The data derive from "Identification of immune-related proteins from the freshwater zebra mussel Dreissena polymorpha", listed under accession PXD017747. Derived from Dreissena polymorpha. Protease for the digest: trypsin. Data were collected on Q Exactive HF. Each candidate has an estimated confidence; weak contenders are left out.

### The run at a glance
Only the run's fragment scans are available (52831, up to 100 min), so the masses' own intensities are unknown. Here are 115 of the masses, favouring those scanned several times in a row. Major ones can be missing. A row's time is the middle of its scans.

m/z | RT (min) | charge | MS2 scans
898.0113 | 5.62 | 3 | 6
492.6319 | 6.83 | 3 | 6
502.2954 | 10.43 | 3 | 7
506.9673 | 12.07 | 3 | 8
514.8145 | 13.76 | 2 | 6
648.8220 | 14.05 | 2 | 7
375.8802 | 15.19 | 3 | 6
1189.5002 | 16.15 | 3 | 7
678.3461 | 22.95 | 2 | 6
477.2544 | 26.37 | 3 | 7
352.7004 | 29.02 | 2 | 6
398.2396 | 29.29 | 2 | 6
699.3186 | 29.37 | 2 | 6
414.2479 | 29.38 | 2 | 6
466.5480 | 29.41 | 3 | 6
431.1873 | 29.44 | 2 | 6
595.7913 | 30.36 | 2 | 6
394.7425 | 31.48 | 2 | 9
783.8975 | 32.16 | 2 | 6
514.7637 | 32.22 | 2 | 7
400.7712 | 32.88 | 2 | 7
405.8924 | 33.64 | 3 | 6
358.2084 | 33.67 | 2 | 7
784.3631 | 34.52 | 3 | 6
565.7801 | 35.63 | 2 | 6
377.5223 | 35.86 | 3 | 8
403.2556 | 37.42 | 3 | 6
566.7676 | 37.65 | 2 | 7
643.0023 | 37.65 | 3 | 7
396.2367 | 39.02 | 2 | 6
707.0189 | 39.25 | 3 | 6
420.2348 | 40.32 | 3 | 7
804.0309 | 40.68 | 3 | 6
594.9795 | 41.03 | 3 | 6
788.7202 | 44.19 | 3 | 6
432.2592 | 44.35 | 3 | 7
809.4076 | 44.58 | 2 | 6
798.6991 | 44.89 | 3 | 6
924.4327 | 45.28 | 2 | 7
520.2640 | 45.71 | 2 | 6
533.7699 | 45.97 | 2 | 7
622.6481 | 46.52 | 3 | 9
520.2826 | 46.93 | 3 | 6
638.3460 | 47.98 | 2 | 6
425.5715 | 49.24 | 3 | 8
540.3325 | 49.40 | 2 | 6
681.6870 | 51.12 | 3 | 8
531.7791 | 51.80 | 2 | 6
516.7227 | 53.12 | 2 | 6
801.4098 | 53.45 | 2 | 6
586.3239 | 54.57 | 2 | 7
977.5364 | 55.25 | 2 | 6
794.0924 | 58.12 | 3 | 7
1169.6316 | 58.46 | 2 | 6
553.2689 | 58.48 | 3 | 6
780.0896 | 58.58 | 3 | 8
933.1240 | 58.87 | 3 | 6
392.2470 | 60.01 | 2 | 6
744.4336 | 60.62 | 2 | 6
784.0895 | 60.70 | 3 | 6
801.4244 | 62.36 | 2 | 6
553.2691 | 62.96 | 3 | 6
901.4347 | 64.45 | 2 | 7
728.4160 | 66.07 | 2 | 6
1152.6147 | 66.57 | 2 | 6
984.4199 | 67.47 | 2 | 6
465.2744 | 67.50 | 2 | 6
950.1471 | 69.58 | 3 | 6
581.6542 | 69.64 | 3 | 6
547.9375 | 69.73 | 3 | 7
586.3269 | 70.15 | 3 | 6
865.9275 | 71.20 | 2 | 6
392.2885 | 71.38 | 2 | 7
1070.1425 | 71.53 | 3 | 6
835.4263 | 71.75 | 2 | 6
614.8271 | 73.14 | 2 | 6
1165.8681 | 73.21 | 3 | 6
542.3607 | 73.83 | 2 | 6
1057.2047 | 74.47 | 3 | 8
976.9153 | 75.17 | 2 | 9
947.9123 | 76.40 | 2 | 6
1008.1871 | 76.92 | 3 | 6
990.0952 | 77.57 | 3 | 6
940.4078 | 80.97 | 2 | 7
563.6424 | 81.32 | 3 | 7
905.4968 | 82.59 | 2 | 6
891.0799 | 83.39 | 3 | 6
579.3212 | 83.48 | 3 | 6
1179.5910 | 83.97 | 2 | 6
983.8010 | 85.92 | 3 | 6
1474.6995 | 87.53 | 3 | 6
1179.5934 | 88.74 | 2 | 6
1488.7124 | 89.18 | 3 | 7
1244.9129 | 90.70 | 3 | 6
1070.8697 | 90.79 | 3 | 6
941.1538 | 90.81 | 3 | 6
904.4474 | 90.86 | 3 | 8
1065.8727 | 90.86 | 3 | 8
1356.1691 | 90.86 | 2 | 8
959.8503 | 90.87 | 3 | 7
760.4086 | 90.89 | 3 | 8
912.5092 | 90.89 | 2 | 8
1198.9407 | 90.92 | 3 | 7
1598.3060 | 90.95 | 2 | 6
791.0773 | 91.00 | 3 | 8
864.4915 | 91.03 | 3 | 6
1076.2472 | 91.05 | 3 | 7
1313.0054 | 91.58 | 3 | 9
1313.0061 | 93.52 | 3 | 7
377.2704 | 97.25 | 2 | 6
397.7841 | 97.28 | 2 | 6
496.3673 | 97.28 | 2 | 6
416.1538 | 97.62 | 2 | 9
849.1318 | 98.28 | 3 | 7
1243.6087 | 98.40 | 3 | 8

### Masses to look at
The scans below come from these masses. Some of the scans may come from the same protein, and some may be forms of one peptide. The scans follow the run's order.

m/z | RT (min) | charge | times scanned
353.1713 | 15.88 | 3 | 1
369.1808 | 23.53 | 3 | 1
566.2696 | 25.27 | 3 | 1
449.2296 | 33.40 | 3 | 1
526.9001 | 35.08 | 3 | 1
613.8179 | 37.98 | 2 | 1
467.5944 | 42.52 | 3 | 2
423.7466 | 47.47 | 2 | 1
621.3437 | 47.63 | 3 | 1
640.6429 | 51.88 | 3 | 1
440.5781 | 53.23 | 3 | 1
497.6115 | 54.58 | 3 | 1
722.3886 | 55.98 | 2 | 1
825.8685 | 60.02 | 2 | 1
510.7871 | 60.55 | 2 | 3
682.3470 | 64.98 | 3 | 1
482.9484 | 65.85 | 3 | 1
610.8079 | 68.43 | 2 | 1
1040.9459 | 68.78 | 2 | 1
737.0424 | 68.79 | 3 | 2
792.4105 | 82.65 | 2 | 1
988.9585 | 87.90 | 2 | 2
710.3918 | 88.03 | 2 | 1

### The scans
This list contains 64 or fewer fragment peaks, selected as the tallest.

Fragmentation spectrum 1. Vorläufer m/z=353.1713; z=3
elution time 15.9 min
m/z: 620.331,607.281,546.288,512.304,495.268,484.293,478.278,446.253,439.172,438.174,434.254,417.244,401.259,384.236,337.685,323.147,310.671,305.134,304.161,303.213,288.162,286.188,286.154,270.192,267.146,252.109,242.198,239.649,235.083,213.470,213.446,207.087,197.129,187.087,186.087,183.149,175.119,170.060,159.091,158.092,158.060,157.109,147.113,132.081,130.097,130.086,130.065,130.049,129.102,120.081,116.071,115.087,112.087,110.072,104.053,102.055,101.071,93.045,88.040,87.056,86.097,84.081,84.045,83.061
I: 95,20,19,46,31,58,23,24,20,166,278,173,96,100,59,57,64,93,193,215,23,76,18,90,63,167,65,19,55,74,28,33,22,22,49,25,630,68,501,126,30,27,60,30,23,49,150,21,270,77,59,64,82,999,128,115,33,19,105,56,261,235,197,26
Fragment assignments:
- 84.08: immonium K-NH3
- 87.06: immonium N
- 88.04: immonium D
- 104.05: immonium M
- 110.07: immonium H
- 112.09: immonium R-NH3
- 157.11: y1-H2O+
- 158.09: y1-NH3+
- 159.09: immonium W
- 175.12: y1+
- 186.09: int(NA)
- 235.08: b2-NH3+
- 252.11: b2+
- 286.19: y2-NH3+
- 303.21: y2+
- 305.13: b3-H2O+
- 310.67: y4++
- 323.15: b3+
- 434.25: y3+
- 438.17: b4+
- 620.33: y4+
Leading candidate: HNADWMKR (very strong)

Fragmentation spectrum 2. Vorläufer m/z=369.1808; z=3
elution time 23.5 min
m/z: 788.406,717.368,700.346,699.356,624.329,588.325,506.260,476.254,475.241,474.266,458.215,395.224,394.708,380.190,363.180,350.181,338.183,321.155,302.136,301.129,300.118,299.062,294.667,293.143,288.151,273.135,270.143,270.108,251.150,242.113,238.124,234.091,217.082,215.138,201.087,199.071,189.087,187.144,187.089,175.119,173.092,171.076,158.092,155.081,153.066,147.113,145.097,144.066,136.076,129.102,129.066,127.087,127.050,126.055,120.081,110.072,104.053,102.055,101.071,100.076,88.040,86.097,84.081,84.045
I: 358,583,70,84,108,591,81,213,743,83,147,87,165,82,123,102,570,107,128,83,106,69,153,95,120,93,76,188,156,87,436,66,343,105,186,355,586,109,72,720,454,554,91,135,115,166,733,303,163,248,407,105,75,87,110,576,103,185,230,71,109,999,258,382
Fragment assignments:
- 84.05: immonium E-H2O
- 86.10: immonium L/I
- 88.04: immonium D
- 102.06: immonium E
- 110.07: immonium H
- 136.08: immonium Y
- 145.10: int(TA-CO)
- 155.08: int(TA-H2O)
- 158.09: y1-NH3+
- 173.09: int(TA)
- 175.12: y1+
- 189.09: a2+
- 199.07: b2-H2O+
- 201.09: int(AE)
- 217.08: b2+
- 238.12: y3++
- 251.15: int(LH)
- 273.14: int(HY-CO)
- 294.67: y4++
- 300.12: b3-H2O+
- 301.13: int(HY)
- 302.14: int(TAE)
- 321.16: y2-NH3+
- 338.18: y2+
- 350.18: y5-H2O++
- 363.18: p-H2O+++
- 394.71: y6++
- 458.22: y3-NH3+
- 475.24: y3+
- 588.33: y4+
- 699.36: y5-H2O+
- 700.35: y5-NH3+
- 717.37: y5+
- 788.41: y6+
Leading candidate: TDTAELHYR (very strong)

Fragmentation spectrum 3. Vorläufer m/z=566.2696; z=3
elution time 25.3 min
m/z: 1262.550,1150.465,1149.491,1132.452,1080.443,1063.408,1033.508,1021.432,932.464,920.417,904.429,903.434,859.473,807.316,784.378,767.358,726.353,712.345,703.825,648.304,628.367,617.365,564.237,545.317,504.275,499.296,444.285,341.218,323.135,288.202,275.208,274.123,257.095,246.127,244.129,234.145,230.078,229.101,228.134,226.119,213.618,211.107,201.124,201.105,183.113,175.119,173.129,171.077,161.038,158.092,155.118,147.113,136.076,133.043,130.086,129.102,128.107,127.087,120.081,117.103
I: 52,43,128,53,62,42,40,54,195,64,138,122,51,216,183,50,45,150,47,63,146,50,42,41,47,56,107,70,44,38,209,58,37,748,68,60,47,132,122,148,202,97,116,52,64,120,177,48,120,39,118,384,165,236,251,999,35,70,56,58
Fragment assignments:
- 129.10: y1-H2O+
- 130.09: y1-NH3+
- 133.04: a1+
- 136.08: immonium Y
- 147.11: y1+
- 244.13: y4-NH3++
- 246.13: a2+
- 274.12: b2+
- 275.21: y2+
- 504.28: y4+
- 564.24: int(DRYE)
- 617.37: y5+
- 648.30: y10++
- 703.83: y11-NH3++
- 712.35: y11++
- 1063.41: b8-NH3+
- 1080.44: b8+
Leading candidate: C[Carbamidomethyl]LQDRYEDINDKK (very strong)

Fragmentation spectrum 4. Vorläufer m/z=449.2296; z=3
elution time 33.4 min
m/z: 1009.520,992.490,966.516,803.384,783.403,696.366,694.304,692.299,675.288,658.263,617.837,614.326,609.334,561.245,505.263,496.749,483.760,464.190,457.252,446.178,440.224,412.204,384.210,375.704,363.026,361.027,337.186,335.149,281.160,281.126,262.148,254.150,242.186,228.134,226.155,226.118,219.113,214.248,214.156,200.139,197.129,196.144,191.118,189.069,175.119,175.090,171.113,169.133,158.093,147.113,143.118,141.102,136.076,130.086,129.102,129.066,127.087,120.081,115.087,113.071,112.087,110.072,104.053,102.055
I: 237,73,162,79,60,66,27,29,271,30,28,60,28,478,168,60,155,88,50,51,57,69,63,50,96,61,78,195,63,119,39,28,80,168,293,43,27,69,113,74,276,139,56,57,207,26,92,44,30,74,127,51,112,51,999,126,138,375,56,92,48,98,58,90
Fragment assignments:
- 102.06: immonium E
- 104.05: immonium M
- 112.09: immonium R-NH3
- 158.09: y1-NH3+
- 175.12: y1+
- 214.16: a2+
- 281.13: y4++
- 281.16: b3-H2O+
- 335.15: y2+
- 412.20: b4-H2O+
- 446.18: y3-H2O+
- 464.19: y3+
- 561.25: y4+
- 658.26: y5-NH3+
- 675.29: y5+
- 803.38: y6+
Leading candidate: QIGMLKNPEC[Carbamidomethyl]R (very strong)

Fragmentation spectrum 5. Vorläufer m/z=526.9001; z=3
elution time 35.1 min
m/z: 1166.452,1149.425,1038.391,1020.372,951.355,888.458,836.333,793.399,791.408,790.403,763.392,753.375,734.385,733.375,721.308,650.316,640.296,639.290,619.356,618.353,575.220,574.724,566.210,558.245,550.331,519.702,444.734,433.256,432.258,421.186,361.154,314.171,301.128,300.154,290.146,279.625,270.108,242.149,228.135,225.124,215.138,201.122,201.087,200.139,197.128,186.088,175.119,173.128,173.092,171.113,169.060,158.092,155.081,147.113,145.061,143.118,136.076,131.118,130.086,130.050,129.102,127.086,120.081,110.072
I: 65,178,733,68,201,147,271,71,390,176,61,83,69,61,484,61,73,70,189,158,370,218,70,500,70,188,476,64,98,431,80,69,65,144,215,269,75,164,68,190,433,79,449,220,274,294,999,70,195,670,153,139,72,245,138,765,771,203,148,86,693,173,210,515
Fragment assignments:
- 110.07: immonium H
- 136.08: immonium Y
- 143.12: a2+
- 158.09: y1-NH3+
- 171.11: b2+
- 173.09: int(AE-CO)
- 175.12: y1+
- 201.09: int(AE)
- 242.15: int(LQ)
- 279.63: y4++
- 290.15: y2+
- 300.15: b3+
- 301.13: int(YH)
- 314.17: int(AEL)
- 361.15: y5++
- 421.19: y3+
- 519.70: y8++
- 558.25: y4+
- 574.72: y9-H2O++
- 575.22: y9-NH3++
- 721.31: y5+
- 836.33: y6+
- 951.36: y7+
- 1038.39: y8+
- 1149.43: y9-NH3+
- 1166.45: y9+
Leading candidate: VAELQSDDYHMDR (very strong)

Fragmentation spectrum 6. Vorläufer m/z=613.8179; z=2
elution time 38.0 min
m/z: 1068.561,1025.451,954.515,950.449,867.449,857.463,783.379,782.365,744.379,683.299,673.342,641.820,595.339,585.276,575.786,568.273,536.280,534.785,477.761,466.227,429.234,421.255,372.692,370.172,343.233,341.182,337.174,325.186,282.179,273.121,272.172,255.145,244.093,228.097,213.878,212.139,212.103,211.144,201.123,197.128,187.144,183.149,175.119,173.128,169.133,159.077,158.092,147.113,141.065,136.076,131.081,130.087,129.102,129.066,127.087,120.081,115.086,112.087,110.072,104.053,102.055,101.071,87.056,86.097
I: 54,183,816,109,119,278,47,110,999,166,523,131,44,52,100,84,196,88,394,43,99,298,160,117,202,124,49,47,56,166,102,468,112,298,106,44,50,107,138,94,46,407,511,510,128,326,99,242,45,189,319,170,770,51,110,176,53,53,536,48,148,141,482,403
Fragment assignments:
- 86.10: immonium L/I
- 87.06: immonium N
- 110.07: immonium H
- 112.09: immonium R-NH3
- 120.08: immonium F
- 131.08: a2+
- 141.07: b2-H2O+
- 158.09: y1-NH3+
- 159.08: b2+
- 175.12: y1+
- 183.15: int(PI-CO)
- 211.14: int(PI)
- 212.10: int(NP)
- 273.12: b3+
- 282.18: int(PIA)
- 325.19: int(NPI)
- 337.17: y5++
- 370.17: b4+
- 372.69: y6++
- 421.26: y3+
- 429.23: y7++
- 466.23: b5-NH3+
- 477.76: y8++
- 534.79: y9++
- 536.28: y4+
- 673.34: y5+
- 744.38: y6+
- 857.46: y7+
- 954.52: y8+
- 1068.56: y9+
Leading candidate: SANPIAHDFVR (very strong)

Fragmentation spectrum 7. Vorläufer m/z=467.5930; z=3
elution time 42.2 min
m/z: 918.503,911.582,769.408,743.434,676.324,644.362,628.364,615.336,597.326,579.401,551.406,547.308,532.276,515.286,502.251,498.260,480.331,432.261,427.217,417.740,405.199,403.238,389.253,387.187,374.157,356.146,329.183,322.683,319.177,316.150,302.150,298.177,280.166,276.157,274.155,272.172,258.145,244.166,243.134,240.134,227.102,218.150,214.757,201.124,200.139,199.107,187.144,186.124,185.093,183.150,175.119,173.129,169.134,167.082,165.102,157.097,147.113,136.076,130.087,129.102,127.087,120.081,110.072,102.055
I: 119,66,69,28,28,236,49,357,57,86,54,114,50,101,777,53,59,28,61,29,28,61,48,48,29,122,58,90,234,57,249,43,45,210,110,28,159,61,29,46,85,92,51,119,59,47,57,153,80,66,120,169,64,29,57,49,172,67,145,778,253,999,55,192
Fragment assignments:
- 102.06: immonium E
- 129.10: y1-H2O+
- 130.09: y1-NH3+
- 147.11: y1+
- 200.14: b2+
- 201.12: y2-NH3+
- 218.15: y2+
- 258.15: b5++
- 274.16: y5++
- 322.68: y6++
- 329.18: y3-H2O+
- 498.26: b5-NH3+
- 515.29: b5+
- 547.31: y5+
- 628.36: b6+
- 644.36: y6+
Leading candidate: AKSIDLEPSLEAK (very strong)

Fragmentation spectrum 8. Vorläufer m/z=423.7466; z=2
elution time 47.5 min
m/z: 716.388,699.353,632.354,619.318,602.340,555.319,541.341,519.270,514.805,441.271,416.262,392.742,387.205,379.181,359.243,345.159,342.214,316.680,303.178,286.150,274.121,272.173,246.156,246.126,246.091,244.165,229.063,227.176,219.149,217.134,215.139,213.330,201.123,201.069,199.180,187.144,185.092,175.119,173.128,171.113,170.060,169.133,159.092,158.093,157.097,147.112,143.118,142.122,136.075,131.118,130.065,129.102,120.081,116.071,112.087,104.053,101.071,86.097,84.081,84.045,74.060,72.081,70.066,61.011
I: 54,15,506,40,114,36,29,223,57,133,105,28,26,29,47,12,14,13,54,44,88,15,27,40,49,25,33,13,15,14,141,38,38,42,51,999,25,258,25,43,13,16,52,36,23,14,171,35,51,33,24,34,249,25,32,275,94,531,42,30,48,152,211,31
Fragment assignments:
- 74.06: a1+
- 86.10: immonium L/I
- 112.09: immonium R-NH3
- 158.09: y1-NH3+
- 175.12: y1+
- 187.14: a2+
- 199.18: int(IL-CO)
- 215.14: b2+
- 227.18: int(IL)
- 246.13: int(LC[Carbamidomethyl]-CO)
- 246.16: y2+
- 274.12: int(LC[Carbamidomethyl])
- 316.68: y5++
- 342.21: y3-NH3+
- 345.16: int(C[Carbamidomethyl]LA)
- 359.24: y3+
- 387.21: int(ILC[Carbamidomethyl])
- 519.27: y4+
- 632.35: y5+
Leading candidate: TILC[Carbamidomethyl]LAR (strong)

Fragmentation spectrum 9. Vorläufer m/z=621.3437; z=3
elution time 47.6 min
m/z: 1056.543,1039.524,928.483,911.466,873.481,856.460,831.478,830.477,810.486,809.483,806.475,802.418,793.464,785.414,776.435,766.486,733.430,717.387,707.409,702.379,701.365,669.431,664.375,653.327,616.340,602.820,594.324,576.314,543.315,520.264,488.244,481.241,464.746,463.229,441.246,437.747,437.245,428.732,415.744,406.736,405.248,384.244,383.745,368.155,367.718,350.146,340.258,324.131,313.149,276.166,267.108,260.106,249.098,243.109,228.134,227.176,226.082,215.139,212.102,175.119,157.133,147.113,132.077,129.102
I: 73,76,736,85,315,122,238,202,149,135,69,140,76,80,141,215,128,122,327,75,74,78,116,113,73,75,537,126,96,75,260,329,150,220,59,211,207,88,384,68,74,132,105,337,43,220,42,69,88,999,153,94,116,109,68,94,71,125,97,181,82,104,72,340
Fragment assignments:
- 175.12: y1+
- 212.10: int(PN)
- 215.14: int(TI)
- 227.18: int(IL)
- 228.13: int(VQ)
- 249.10: b2-H2O+
- 267.11: b2+
- 276.17: y2+
- 313.15: int(PNT)
- 340.26: int(ILL)
- 350.15: b3-H2O+
- 368.16: b3+
- 441.25: int(PNTK)
- 463.23: b4-H2O+
- 464.75: y8++
- 481.24: b4+
- 488.24: y4+
- 520.26: y9-NH3++
- 576.31: b5-H2O+
- 594.32: b5+
- 616.34: y5+
- 653.33: int(PNTKPD)
- 707.41: b6+
- 717.39: y6+
- 785.41: b14-NH3++
- 806.48: b7+
- 911.47: y8-NH3+
- 928.48: y8+
- 1039.52: y9-NH3+
- 1056.54: y9+
Leading candidate: [Acetyl]-SHTILLVQPNTKPDTR (very strong)

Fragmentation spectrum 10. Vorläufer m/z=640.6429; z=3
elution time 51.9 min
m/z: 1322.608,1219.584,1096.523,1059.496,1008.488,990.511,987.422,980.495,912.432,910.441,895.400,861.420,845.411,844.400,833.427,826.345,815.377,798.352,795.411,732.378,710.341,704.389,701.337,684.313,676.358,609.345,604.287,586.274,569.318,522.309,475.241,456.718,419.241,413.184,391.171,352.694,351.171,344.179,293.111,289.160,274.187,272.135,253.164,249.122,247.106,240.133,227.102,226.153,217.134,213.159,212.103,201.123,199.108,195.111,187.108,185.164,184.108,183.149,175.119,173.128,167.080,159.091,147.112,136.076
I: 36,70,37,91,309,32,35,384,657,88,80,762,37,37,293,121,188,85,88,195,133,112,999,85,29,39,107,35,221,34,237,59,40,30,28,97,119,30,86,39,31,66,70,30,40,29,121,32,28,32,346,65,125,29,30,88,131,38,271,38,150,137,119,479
Fragment assignments:
- 136.08: immonium Y
- 159.09: immonium W
- 175.12: y1+
- 184.11: b3-NH3++
- 199.11: int(PE-CO)
- 212.10: int(PN)
- 227.10: int(PE)
- 253.16: b2-NH3+
- 272.14: y2-NH3+
- 289.16: y2+
- 293.11: int(YE)
- 351.17: y5++
- 413.18: int(PEW)
- 456.72: y7++
- 475.24: y3+
- 569.32: b5+
- 586.27: y4-H2O+
- 604.29: y4+
- 684.31: y5-NH3+
- 701.34: y5+
- 732.38: b6+
- 798.35: y6-NH3+
- 815.38: y6+
- 833.43: a7+
- 844.40: b7-NH3+
- 861.42: b7+
- 895.40: y7-NH3+
- 912.43: y7+
- 980.50: a8+
- 1008.49: b8+
- 1059.50: y8+
- 1219.58: b10+
Leading candidate: IRNGQYEFPNPEWNR (very strong)
Apparently also in the isolation window: QYGGPPPEWDGESPLHR (3+), giving y5+ 609.35, y7+ 795.41, y8+ 910.44, y11+ 1322.61

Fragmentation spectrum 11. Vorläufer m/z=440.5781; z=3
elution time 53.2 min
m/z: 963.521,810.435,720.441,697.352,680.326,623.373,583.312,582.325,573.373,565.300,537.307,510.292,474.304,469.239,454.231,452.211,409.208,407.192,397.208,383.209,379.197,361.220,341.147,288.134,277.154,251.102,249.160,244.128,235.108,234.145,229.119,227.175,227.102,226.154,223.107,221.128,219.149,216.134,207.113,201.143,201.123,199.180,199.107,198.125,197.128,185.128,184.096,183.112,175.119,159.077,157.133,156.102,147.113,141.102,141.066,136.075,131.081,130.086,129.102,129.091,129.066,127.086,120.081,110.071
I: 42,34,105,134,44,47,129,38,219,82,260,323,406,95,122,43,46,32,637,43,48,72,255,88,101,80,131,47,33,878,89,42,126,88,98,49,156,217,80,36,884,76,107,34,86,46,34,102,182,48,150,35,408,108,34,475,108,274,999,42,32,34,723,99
Fragment assignments:
- 129.10: y1-H2O+
- 130.09: y1-NH3+
- 136.08: immonium Y
- 147.11: y1+
- 199.11: y3++
- 199.18: int(LL-CO)
- 201.12: a2+
- 216.13: y2-H2O+
- 223.11: int(YS-CO)
- 226.15: int(KP)
- 227.10: int(PE)
- 227.18: int(LL)
- 229.12: b2+
- 234.15: y2+
- 249.16: int(LY-CO)
- 251.10: int(YS)
- 277.15: int(LY)
- 341.15: int(PEN)
- 379.20: y3-H2O+
- 397.21: y3+
- 454.23: int(PENL)
- 469.24: int(KPEN)
- 510.29: y4+
- 537.31: y9-H2O++
- 565.30: b5-H2O+
- 583.31: b5+
- 623.37: y5+
- 680.33: b6-NH3+
- 697.35: b6+
- 810.44: b7+
- 963.52: y8+
Leading candidate: DLKPENLLYSK (very strong)

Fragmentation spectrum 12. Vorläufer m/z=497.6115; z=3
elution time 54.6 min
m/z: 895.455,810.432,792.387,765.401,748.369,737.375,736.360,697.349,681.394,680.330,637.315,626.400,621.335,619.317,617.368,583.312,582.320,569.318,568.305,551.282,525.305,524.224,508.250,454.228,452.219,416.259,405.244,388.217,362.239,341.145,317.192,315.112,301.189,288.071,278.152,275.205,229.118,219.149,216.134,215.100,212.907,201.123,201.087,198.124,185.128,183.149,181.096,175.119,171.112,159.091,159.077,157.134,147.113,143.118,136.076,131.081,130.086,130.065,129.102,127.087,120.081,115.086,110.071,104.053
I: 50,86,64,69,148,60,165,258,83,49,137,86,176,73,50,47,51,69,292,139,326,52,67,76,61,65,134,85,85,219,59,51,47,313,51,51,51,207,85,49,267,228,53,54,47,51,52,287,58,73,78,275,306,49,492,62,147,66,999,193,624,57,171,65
Relative to scan 11, the neutral mass is about 171.10 Da heavier. The peaks in common include that scan's b2+, b5+, b6+, b7+ and y1+. Shifted by that mass: that scan's y2+ to 405.24 (y3+ here), y3+ to 568.31 (y4+ here), y4+ to 681.39 (y5+ here).
Fragment assignments:
- 129.10: y1-H2O+
- 130.09: y1-NH3+
- 136.08: immonium Y
- 147.11: y1+
- 201.12: a2+
- 229.12: b2+
- 301.19: y2-NH3+
- 341.15: int(PEN)
- 388.22: y3-NH3+
- 405.24: y3+
- 454.23: int(PENL)
- 551.28: y4-NH3+
- 568.31: y4+
- 583.31: b5+
- 680.33: b6-NH3+
- 681.39: y5+
- 697.35: b6+
- 810.43: b7+
Leading candidate: DLKPENLLYSK[Carbamyl]K (strong)

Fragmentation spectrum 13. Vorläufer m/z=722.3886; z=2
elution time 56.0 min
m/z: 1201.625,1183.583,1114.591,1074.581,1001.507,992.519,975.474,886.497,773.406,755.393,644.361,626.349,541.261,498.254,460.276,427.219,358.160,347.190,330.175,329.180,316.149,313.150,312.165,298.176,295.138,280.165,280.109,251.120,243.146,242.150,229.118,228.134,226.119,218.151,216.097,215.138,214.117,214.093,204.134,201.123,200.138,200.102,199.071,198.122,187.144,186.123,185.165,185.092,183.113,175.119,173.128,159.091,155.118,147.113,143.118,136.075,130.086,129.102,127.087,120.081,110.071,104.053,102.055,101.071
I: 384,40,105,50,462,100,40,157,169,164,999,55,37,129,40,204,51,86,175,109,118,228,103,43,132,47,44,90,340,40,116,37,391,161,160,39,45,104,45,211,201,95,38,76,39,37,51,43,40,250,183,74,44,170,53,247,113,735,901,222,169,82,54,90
Compared with scan 7, this peptide measures about 43.01 Da heavier. The peaks in common include scan 7's y1+, y2+ and y6+. Shifted by that mass: that scan's b2+ to 243.15.
Fragment assignments:
- 102.06: immonium E
- 129.10: y1-H2O+
- 130.09: y1-NH3+
- 147.11: y1+
- 185.09: int(PS)
- 200.14: y2-H2O+
- 201.12: y2-NH3+
- 218.15: y2+
- 226.12: b2-NH3+
- 229.12: int(ID)
- 243.15: b2+
- 280.17: int(PSL-H2O)
- 298.18: int(PSL)
- 312.17: b3-H2O+
- 313.15: b3-NH3+
- 316.15: int(SID)
- 329.18: y3-H2O+
- 330.18: b3+
- 347.19: y3+
- 358.16: int(DLE)
- 427.22: int(LEPS)
- 460.28: y4+
- 498.25: int(PSLEA)
- 541.26: b5-NH3+
- 626.35: y6-H2O+
- 644.36: y6+
- 755.39: y7-H2O+
- 773.41: y7+
- 886.50: y8+
- 1001.51: y9+
- 1114.59: y10+
- 1201.63: y11+
Leading candidate: AK[Carbamyl]SIDLEPSLEAK (strong)

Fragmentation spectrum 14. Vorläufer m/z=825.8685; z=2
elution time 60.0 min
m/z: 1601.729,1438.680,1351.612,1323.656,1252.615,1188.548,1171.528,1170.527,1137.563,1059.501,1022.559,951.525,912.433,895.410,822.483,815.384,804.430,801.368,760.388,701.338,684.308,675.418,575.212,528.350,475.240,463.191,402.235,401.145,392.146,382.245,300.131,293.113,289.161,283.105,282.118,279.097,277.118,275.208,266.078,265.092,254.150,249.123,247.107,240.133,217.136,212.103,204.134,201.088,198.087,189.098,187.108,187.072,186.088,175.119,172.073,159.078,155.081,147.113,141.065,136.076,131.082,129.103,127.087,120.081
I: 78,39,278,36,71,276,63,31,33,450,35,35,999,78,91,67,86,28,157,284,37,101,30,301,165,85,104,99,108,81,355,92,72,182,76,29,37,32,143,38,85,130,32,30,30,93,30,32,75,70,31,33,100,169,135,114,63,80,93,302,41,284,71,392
Relative to scan 10, this peptide measures about 269.18 Da lighter. Shared peaks include scan 10's y1+, y2+, y3+, y5+, y6+, y7+ and y8+. Moved by the same mass: scan 10's b5+ to 300.13 (b3+ here), b6+ to 463.19 (b4+ here).
Fragment assignments:
- 120.08: immonium F
- 136.08: immonium Y
- 172.07: b2+
- 175.12: y1+
- 186.09: int(GQ)
- 212.10: int(PN)
- 249.12: int(EF-CO)
- 277.12: int(EF)
- 282.12: b3-H2O+
- 283.11: b3-NH3+
- 289.16: y2+
- 293.11: int(YE)
- 300.13: b3+
- 463.19: b4+
- 475.24: y3+
- 575.21: b5-NH3+
- 684.31: y5-NH3+
- 701.34: y5+
- 815.38: y6+
- 895.41: y7-NH3+
- 912.43: y7+
- 1059.50: y8+
- 1170.53: y9-H2O+
- 1171.53: y9-NH3+
- 1188.55: y9+
- 1351.61: y10+
Leading candidate: NGQYEFPNPEWNR (very strong)
Apparently also in the isolation window: GTGSGGSDASVYDADDAEFFPGVKK (3+), giving y1+ 147.11, b2+ 159.08, y2+ 275.21, y5+ 528.35, y6+ 675.42, y7+ 822.48, y8+ 951.53, y11+ 1252.62, y12+ 1323.66, y13+ 1438.68

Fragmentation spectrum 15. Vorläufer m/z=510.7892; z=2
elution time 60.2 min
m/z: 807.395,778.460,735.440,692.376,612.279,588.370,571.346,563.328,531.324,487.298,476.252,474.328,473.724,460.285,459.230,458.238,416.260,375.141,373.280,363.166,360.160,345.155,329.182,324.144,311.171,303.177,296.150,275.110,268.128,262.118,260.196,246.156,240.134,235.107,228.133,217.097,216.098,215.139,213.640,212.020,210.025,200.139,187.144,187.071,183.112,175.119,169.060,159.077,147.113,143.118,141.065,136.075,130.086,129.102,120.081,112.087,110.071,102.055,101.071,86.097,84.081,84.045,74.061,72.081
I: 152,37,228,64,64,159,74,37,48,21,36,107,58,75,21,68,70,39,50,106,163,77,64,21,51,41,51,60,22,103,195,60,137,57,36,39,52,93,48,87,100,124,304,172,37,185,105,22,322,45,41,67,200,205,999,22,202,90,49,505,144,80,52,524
Fragment assignments:
- 72.08: immonium V
- 74.06: immonium T
- 84.05: immonium E-H2O
- 84.08: immonium K-NH3
- 86.10: immonium L/I
- 102.06: a1+
- 120.08: immonium F
- 129.10: y1-H2O+
- 130.09: y1-NH3+
- 147.11: y1+
- 159.08: a2+
- 169.06: b2-H2O+
- 187.07: b2+
- 187.14: int(TI-CO)
- 215.14: int(TI)
- 216.10: int(NT)
- 260.20: y2+
- 262.12: int(FN)
- 268.13: b3-H2O+
- 311.17: int(NTI-H2O)
- 329.18: int(NTI)
- 345.16: int(FNT-H2O)
- 363.17: int(FNT)
- 373.28: y3+
- 474.33: y4+
- 476.25: int(FNTI)
- 571.35: y5-NH3+
- 588.37: y5+
- 735.44: y6+
Leading candidate: EGVFNTIIK (very strong)

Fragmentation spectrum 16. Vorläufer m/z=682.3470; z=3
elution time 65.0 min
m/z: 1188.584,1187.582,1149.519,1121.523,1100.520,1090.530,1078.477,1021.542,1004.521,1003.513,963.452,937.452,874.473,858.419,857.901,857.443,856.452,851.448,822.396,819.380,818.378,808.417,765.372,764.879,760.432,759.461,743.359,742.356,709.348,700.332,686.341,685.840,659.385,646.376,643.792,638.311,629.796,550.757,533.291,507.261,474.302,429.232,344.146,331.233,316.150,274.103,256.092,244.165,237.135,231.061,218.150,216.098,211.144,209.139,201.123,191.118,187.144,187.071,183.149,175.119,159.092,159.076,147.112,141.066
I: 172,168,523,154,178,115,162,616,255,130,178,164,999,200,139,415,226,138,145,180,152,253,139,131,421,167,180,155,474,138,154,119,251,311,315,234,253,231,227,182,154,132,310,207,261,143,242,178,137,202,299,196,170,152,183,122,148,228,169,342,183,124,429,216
Fragment assignments:
- 147.11: y1+
- 159.08: a2+
- 187.07: b2+
- 201.12: y2-NH3+
- 218.15: y2+
- 256.09: b3-H2O+
- 274.10: b3+
- 316.15: int(ISD)
- 331.23: y3+
- 429.23: y4-NH3+
- 533.29: y5+
- 643.79: b12++
- 646.38: y6+
- 700.33: b13++
- 759.46: y7+
- 857.90: b16++
- 1078.48: b10+
- 1121.52: a11+
- 1149.52: b11+
Leading candidate: ADSAFTEREAAHIISDIAK (very strong)
Apparently also in the isolation window: DDLFNTNASIVR (2+), giving y1+ 175.12, b2+ 231.06, b3+ 344.15, y4+ 474.30, y6+ 659.39, y7+ 760.43, y8+ 874.47, y9+ 1021.54

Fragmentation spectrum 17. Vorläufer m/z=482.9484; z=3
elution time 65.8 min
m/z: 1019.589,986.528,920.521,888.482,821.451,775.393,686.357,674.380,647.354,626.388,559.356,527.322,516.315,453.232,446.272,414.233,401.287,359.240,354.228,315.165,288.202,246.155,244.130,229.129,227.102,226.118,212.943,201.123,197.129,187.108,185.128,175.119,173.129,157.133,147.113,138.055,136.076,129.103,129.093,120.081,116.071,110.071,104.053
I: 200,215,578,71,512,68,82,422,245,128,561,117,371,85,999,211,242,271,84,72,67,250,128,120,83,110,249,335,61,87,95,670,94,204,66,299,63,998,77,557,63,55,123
Fragment assignments:
- 120.08: immonium F
- 157.13: a2+
- 173.13: int(LS-CO)
- 175.12: y1+
- 185.13: b2+
- 201.12: int(LS)
- 229.13: y2-NH3+
- 244.13: int(DK)
- 246.16: y2+
- 315.17: int(ADK)
- 359.24: y3+
- 414.23: int(ADKV)
- 446.27: y4+
- 527.32: b5+
- 559.36: y5+
- 626.39: b6+
- 674.38: y6+
- 821.45: y7+
- 888.48: b8+
- 920.52: y8+
- 1019.59: y9+
Leading candidate: IADKVVFDLSLAR (very strong)

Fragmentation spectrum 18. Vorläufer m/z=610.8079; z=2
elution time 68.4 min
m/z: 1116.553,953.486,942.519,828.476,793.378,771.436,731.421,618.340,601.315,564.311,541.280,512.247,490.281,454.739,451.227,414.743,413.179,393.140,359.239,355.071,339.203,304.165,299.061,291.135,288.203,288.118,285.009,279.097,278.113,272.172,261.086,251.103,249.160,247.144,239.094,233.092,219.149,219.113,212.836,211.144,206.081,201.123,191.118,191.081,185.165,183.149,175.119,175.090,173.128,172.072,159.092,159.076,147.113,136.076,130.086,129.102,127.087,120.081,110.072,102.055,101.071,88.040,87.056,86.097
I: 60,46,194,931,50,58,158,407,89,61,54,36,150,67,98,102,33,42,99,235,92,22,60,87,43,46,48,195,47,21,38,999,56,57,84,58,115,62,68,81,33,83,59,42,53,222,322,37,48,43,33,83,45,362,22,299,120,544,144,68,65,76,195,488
Fragment assignments:
- 86.10: immonium L/I
- 87.06: immonium N
- 88.04: a1+
- 101.07: immonium Q
- 136.08: immonium Y
- 175.12: y1+
- 183.15: int(PI-CO)
- 211.14: int(PI)
- 251.10: a2+
- 261.09: b2-H2O+
- 278.11: int(YN)
- 279.10: b2+
- 288.20: y2+
- 339.20: int(PIQ)
- 359.24: y3+
- 393.14: b3+
- 414.74: y7++
- 490.28: y4+
- 541.28: int(PIQMA)
- 601.32: y5-NH3+
- 618.34: y5+
- 731.42: y6+
- 828.48: y7+
- 942.52: y8+
Leading candidate: DYNPIQMAIR (very strong)

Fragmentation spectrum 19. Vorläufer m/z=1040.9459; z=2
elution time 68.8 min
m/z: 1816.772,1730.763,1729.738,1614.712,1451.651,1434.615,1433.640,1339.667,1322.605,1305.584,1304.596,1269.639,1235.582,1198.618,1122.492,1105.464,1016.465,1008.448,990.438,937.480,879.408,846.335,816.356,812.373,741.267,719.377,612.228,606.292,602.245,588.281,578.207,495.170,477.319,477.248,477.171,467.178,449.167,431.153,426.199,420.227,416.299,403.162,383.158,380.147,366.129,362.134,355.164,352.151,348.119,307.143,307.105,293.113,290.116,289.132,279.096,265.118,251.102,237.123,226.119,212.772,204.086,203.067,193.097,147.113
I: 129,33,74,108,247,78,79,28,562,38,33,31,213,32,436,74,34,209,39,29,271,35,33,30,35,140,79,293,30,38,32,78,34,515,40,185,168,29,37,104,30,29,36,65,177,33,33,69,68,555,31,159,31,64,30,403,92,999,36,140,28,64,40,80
Fragment assignments:
- 147.11: y1+
- 203.07: int(SD)
- 237.12: a2+
- 251.10: int(YS)
- 265.12: b2+
- 279.10: int(DY)
- 289.13: y2-H2O+
- 290.12: y2-NH3+
- 293.11: int(YE)
- 307.14: y2+
- 348.12: int(YSD-H2O)
- 352.15: b3+
- 362.13: int(YES-H2O)
- 366.13: int(YSD)
- 380.15: int(YES)
- 403.16: int(EC[Carbamidomethyl]L)
- 420.23: y3+
- 449.17: b4-H2O+
- 467.18: b4+
- 477.25: y4+
- 495.17: int(SDYE)
- 588.28: y5-H2O+
- 606.29: y5+
- 612.23: b5-H2O+
- 719.38: y6+
- 741.27: b6-H2O+
- 879.41: y7+
- 1008.45: y8+
- 1105.46: y9-NH3+
- 1122.49: y9+
- 1235.58: y10+
- 1304.60: y11-H2O+
- 1305.58: y11-NH3+
- 1322.61: y11+
- 1433.64: y12-H2O+
- 1434.62: y12-NH3+
- 1451.65: y12+
- 1614.71: y13+
- 1729.74: y14+
- 1816.77: y15+
Leading candidate: TYSDYESLNEC[Carbamidomethyl]LEGIC[Carbamidomethyl]K (very strong)

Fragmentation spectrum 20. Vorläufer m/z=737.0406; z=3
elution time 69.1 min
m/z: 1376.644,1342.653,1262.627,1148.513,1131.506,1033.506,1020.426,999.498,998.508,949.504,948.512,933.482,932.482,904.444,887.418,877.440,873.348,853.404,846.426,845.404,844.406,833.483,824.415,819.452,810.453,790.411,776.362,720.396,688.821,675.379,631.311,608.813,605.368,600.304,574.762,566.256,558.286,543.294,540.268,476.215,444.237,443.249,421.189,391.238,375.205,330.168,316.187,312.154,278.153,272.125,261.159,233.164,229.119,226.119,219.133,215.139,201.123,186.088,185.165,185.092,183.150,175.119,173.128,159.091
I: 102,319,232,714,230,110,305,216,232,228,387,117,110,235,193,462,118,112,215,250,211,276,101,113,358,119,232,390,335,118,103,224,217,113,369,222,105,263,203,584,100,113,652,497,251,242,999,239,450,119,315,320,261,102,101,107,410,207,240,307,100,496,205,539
Fragment assignments:
- 278.15: y2+
- 312.15: int(LDT-H2O)
- 330.17: int(LDT)
- 391.24: y3+
- 443.25: int(LDTI)
- 566.26: b9-NH3++
- 574.76: b9++
- 605.37: y5+
- 631.31: b10++
- 688.82: b11++
- 720.40: y6+
- 833.48: y7+
- 844.41: b14-H2O++
- 853.40: b14++
- 887.42: b7-NH3+
- 904.44: b7+
- 948.51: y8+
- 1033.51: b8+
- 1131.51: b9-NH3+
- 1148.51: b9+
- 1376.64: b11+
Leading candidate: KFIRDEDEDLDLDTILMK (very strong)

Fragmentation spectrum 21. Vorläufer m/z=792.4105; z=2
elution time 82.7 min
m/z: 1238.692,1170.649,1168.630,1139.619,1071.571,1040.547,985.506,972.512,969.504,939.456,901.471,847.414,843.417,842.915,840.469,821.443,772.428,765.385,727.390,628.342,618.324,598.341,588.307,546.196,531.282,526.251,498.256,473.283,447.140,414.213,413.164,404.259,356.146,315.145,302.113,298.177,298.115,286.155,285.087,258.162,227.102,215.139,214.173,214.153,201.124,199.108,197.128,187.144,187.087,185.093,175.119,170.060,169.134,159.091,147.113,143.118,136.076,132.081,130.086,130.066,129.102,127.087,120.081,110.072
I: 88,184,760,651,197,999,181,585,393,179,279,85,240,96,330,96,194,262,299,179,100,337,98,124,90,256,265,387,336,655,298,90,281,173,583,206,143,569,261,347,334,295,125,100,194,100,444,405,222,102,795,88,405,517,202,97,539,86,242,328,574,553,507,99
Fragment assignments:
- 159.09: immonium W
- 175.12: y1+
- 286.16: y2-NH3+
- 302.11: b2+
- 473.28: y4+
- 588.31: y5+
- 772.43: y7+
- 901.47: y8+
- 972.51: y9+
- 1071.57: y10+
- 1168.63: y11+
Leading candidate: WDLPVAEALDLGQR selected as M+1 (strong)

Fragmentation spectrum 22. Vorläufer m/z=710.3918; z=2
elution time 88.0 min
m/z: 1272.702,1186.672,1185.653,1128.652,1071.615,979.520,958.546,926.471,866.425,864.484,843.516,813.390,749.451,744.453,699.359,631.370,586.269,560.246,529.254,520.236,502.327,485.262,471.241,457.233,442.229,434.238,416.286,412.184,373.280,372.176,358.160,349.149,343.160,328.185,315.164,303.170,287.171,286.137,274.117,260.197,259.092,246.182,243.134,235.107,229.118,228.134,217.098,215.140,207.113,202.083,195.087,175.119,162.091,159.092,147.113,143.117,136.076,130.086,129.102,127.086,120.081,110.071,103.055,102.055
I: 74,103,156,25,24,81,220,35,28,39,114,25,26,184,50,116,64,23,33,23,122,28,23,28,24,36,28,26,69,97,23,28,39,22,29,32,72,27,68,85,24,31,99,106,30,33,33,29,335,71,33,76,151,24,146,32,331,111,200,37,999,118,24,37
Fragment assignments:
- 102.06: immonium E
- 120.08: immonium F
- 129.10: y1-H2O+
- 130.09: y1-NH3+
- 147.11: y1+
- 202.08: int(SGG)
- 207.11: a2+
- 215.14: int(IE-CO)
- 217.10: b2-H2O+
- 228.13: int(GGL)
- 229.12: int(LD)
- 235.11: b2+
- 243.13: int(IE)
- 259.09: int(EE)
- 260.20: y2+
- 274.12: b3-H2O+
- 286.14: int(GLD)
- 315.16: int(SGGL)
- 328.19: int(LDV)
- 343.16: int(GGLD)
- 349.15: b4+
- 372.18: int(IEE)
- 373.28: y3+
- 471.24: int(VIEE)
- 485.26: int(IEEL)
- 502.33: y4+
- 631.37: y5+
- 744.45: y6+
- 843.52: y7+
- 958.55: y8+
- 1071.62: y9+
- 1128.65: y10+
- 1185.65: y11+
- 1272.70: y12+
Leading candidate: FSGGLDVIEELLK (very strong)

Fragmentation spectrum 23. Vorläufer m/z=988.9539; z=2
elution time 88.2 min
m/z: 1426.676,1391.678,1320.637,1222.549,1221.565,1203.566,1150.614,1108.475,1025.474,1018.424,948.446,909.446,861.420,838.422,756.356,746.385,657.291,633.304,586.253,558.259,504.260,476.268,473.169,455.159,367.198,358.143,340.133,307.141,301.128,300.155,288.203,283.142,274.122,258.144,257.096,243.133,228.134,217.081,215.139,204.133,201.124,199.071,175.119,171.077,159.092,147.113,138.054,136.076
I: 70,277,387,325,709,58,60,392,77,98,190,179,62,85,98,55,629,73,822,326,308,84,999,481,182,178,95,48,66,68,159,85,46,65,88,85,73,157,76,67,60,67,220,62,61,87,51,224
Fragment assignments:
- 136.08: immonium Y
- 147.11: y1+
- 199.07: int(TD-H2O)
- 204.13: y2+
- 215.14: int(LT)
- 217.08: int(TD)
- 243.13: int(LE)
- 257.10: b2+
- 274.12: int(LC[Carbamidomethyl])
- 300.16: int(DLA)
- 301.13: int(HY)
- 340.13: b3-H2O+
- 358.14: b3+
- 367.20: y3+
- 455.16: b4-H2O+
- 473.17: b4+
- 504.26: y4+
- 558.26: a5+
- 586.25: b5+
- 633.30: y5+
- 657.29: b6+
- 746.39: y6+
- 756.36: b7+
- 861.42: y7+
- 948.45: y8+
- 1108.48: y9+
- 1203.57: y10-H2O+
- 1221.57: y10+
- 1320.64: y11+
- 1391.68: y12+
Leading candidate: C[Pyro-carbamidomethyl]LTDLAVLC[Carbamidomethyl]SDLEHYGK (moderate)

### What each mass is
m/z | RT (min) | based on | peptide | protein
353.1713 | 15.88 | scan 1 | HNADWMKR | Phosphatidylinositol-specific phospholipase C X domain-containing protein (A0A9D4G5N2)
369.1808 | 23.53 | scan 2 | TDTAELHYR | Proteasome subunit beta (A0A9D4DZV2)
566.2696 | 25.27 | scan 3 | C[Carbamidomethyl]LQDRYEDINDKK | Golgi apparatus protein 1 (A0A9D4E750)
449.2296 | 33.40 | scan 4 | QIGMLKNPEC[Carbamidomethyl]R | Golgi apparatus protein 1 (A0A9D4E750)
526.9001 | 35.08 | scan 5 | VAELQSDDYHMDR | Golgi apparatus protein 1 (A0A9D4E750)
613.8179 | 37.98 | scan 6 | SANPIAHDFVR | Phosphatidylinositol-specific phospholipase C X domain-containing protein (A0A9D4G5N2)
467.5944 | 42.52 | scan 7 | AKSIDLEPSLEAK | Golgi apparatus protein 1 (A0A9D4E750)
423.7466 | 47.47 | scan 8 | TILC[Carbamidomethyl]LAR | Golgi apparatus protein 1 (A0A9D4E750)
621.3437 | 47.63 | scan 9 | [Acetyl]-SHTILLVQPNTKPDTR | Enhancer of rudimentary homolog (A0A9D4R8H9)
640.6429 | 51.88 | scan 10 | IRNGQYEFPNPEWNR | non-specific serine/threonine protein kinase (A0A9D4MQ90)
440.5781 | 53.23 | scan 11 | DLKPENLLYSK | non-specific serine/threonine protein kinase (A0A9D4MQ90)
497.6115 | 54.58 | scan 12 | DLKPENLLYSK[Carbamyl]K | non-specific serine/threonine protein kinase (A0A9D4MQ90)
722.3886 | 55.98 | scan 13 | AK[Carbamyl]SIDLEPSLEAK | Golgi apparatus protein 1 (A0A9D4E750)
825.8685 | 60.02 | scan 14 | NGQYEFPNPEWNR | non-specific serine/threonine protein kinase (A0A9D4MQ90)
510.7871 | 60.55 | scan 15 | EGVFNTIIK | histidine--tRNA ligase (A0A9D4K8E4)
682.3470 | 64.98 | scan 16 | ADSAFTEREAAHIISDIAK | non-specific serine/threonine protein kinase (A0A9D4MQ90)
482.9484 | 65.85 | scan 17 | IADKVVFDLSLAR | histidine--tRNA ligase (A0A9D4K8E4)
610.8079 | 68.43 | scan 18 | DYNPIQMAIR | histidine--tRNA ligase (A0A9D4K8E4)
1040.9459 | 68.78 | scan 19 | TYSDYESLNEC[Carbamidomethyl]LEGIC[Carbamidomethyl]K | Enhancer of rudimentary homolog (A0A9D4R8H9)
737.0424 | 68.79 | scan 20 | KFIRDEDEDLDLDTILMK | Golgi apparatus protein 1 (A0A9D4E750)
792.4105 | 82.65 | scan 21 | WDLPVAEALDLGQR selected as M+1 | Proteasome subunit beta (A0A9D4DZV2)
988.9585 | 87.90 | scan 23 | C[Pyro-carbamidomethyl]LTDLAVLC[Carbamidomethyl]SDLEHYGK (uncertain) | Golgi apparatus protein 1 (A0A9D4E750), if the peptide is right
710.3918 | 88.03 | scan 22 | FSGGLDVIEELLK | histidine--tRNA ligase (A0A9D4K8E4)

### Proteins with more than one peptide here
- Scans 1 and 6: 2 peptides of Phosphatidylinositol-specific phospholipase C X domain-containing protein (DPMN_137937, A0A9D4G5N2). These scans cover residues 23-30 and 244-254 of its 280 residues.
- Scans 2 and 21: 2 peptides of Proteasome subunit beta (DPMN_171517, A0A9D4DZV2). These scans cover residues 225-238 and 270-278 of its 286 residues.
- Scans 3, 4, 5, 7, 8, 13 and 20: 6 peptides of Golgi apparatus protein 1 (DPMN_176565, A0A9D4E750). These scans cover residues 118-135, 141-153, 514-526, 549-561 and 568-585 of its 1083 residues. Scan 23 may belong here too.
- Scans 9 and 19: 2 peptides of Enhancer of rudimentary homolog (DPMN_101622, A0A9D4R8H9). These scans cover residues 2-34 of its 101 residues.
- Scans 10, 11, 12, 14 and 16: 5 peptides of non-specific serine/threonine protein kinase (DPMN_005434, A0A9D4MQ90). These scans cover residues 115-133, 147-158 and 240-254 of its 367 residues.
- Scans 15, 17, 18 and 22: 4 peptides of histidine--tRNA ligase (DPMN_108081, A0A9D4K8E4). These scans cover residues 64-82, 273-285 and 314-326 of its 515 residues.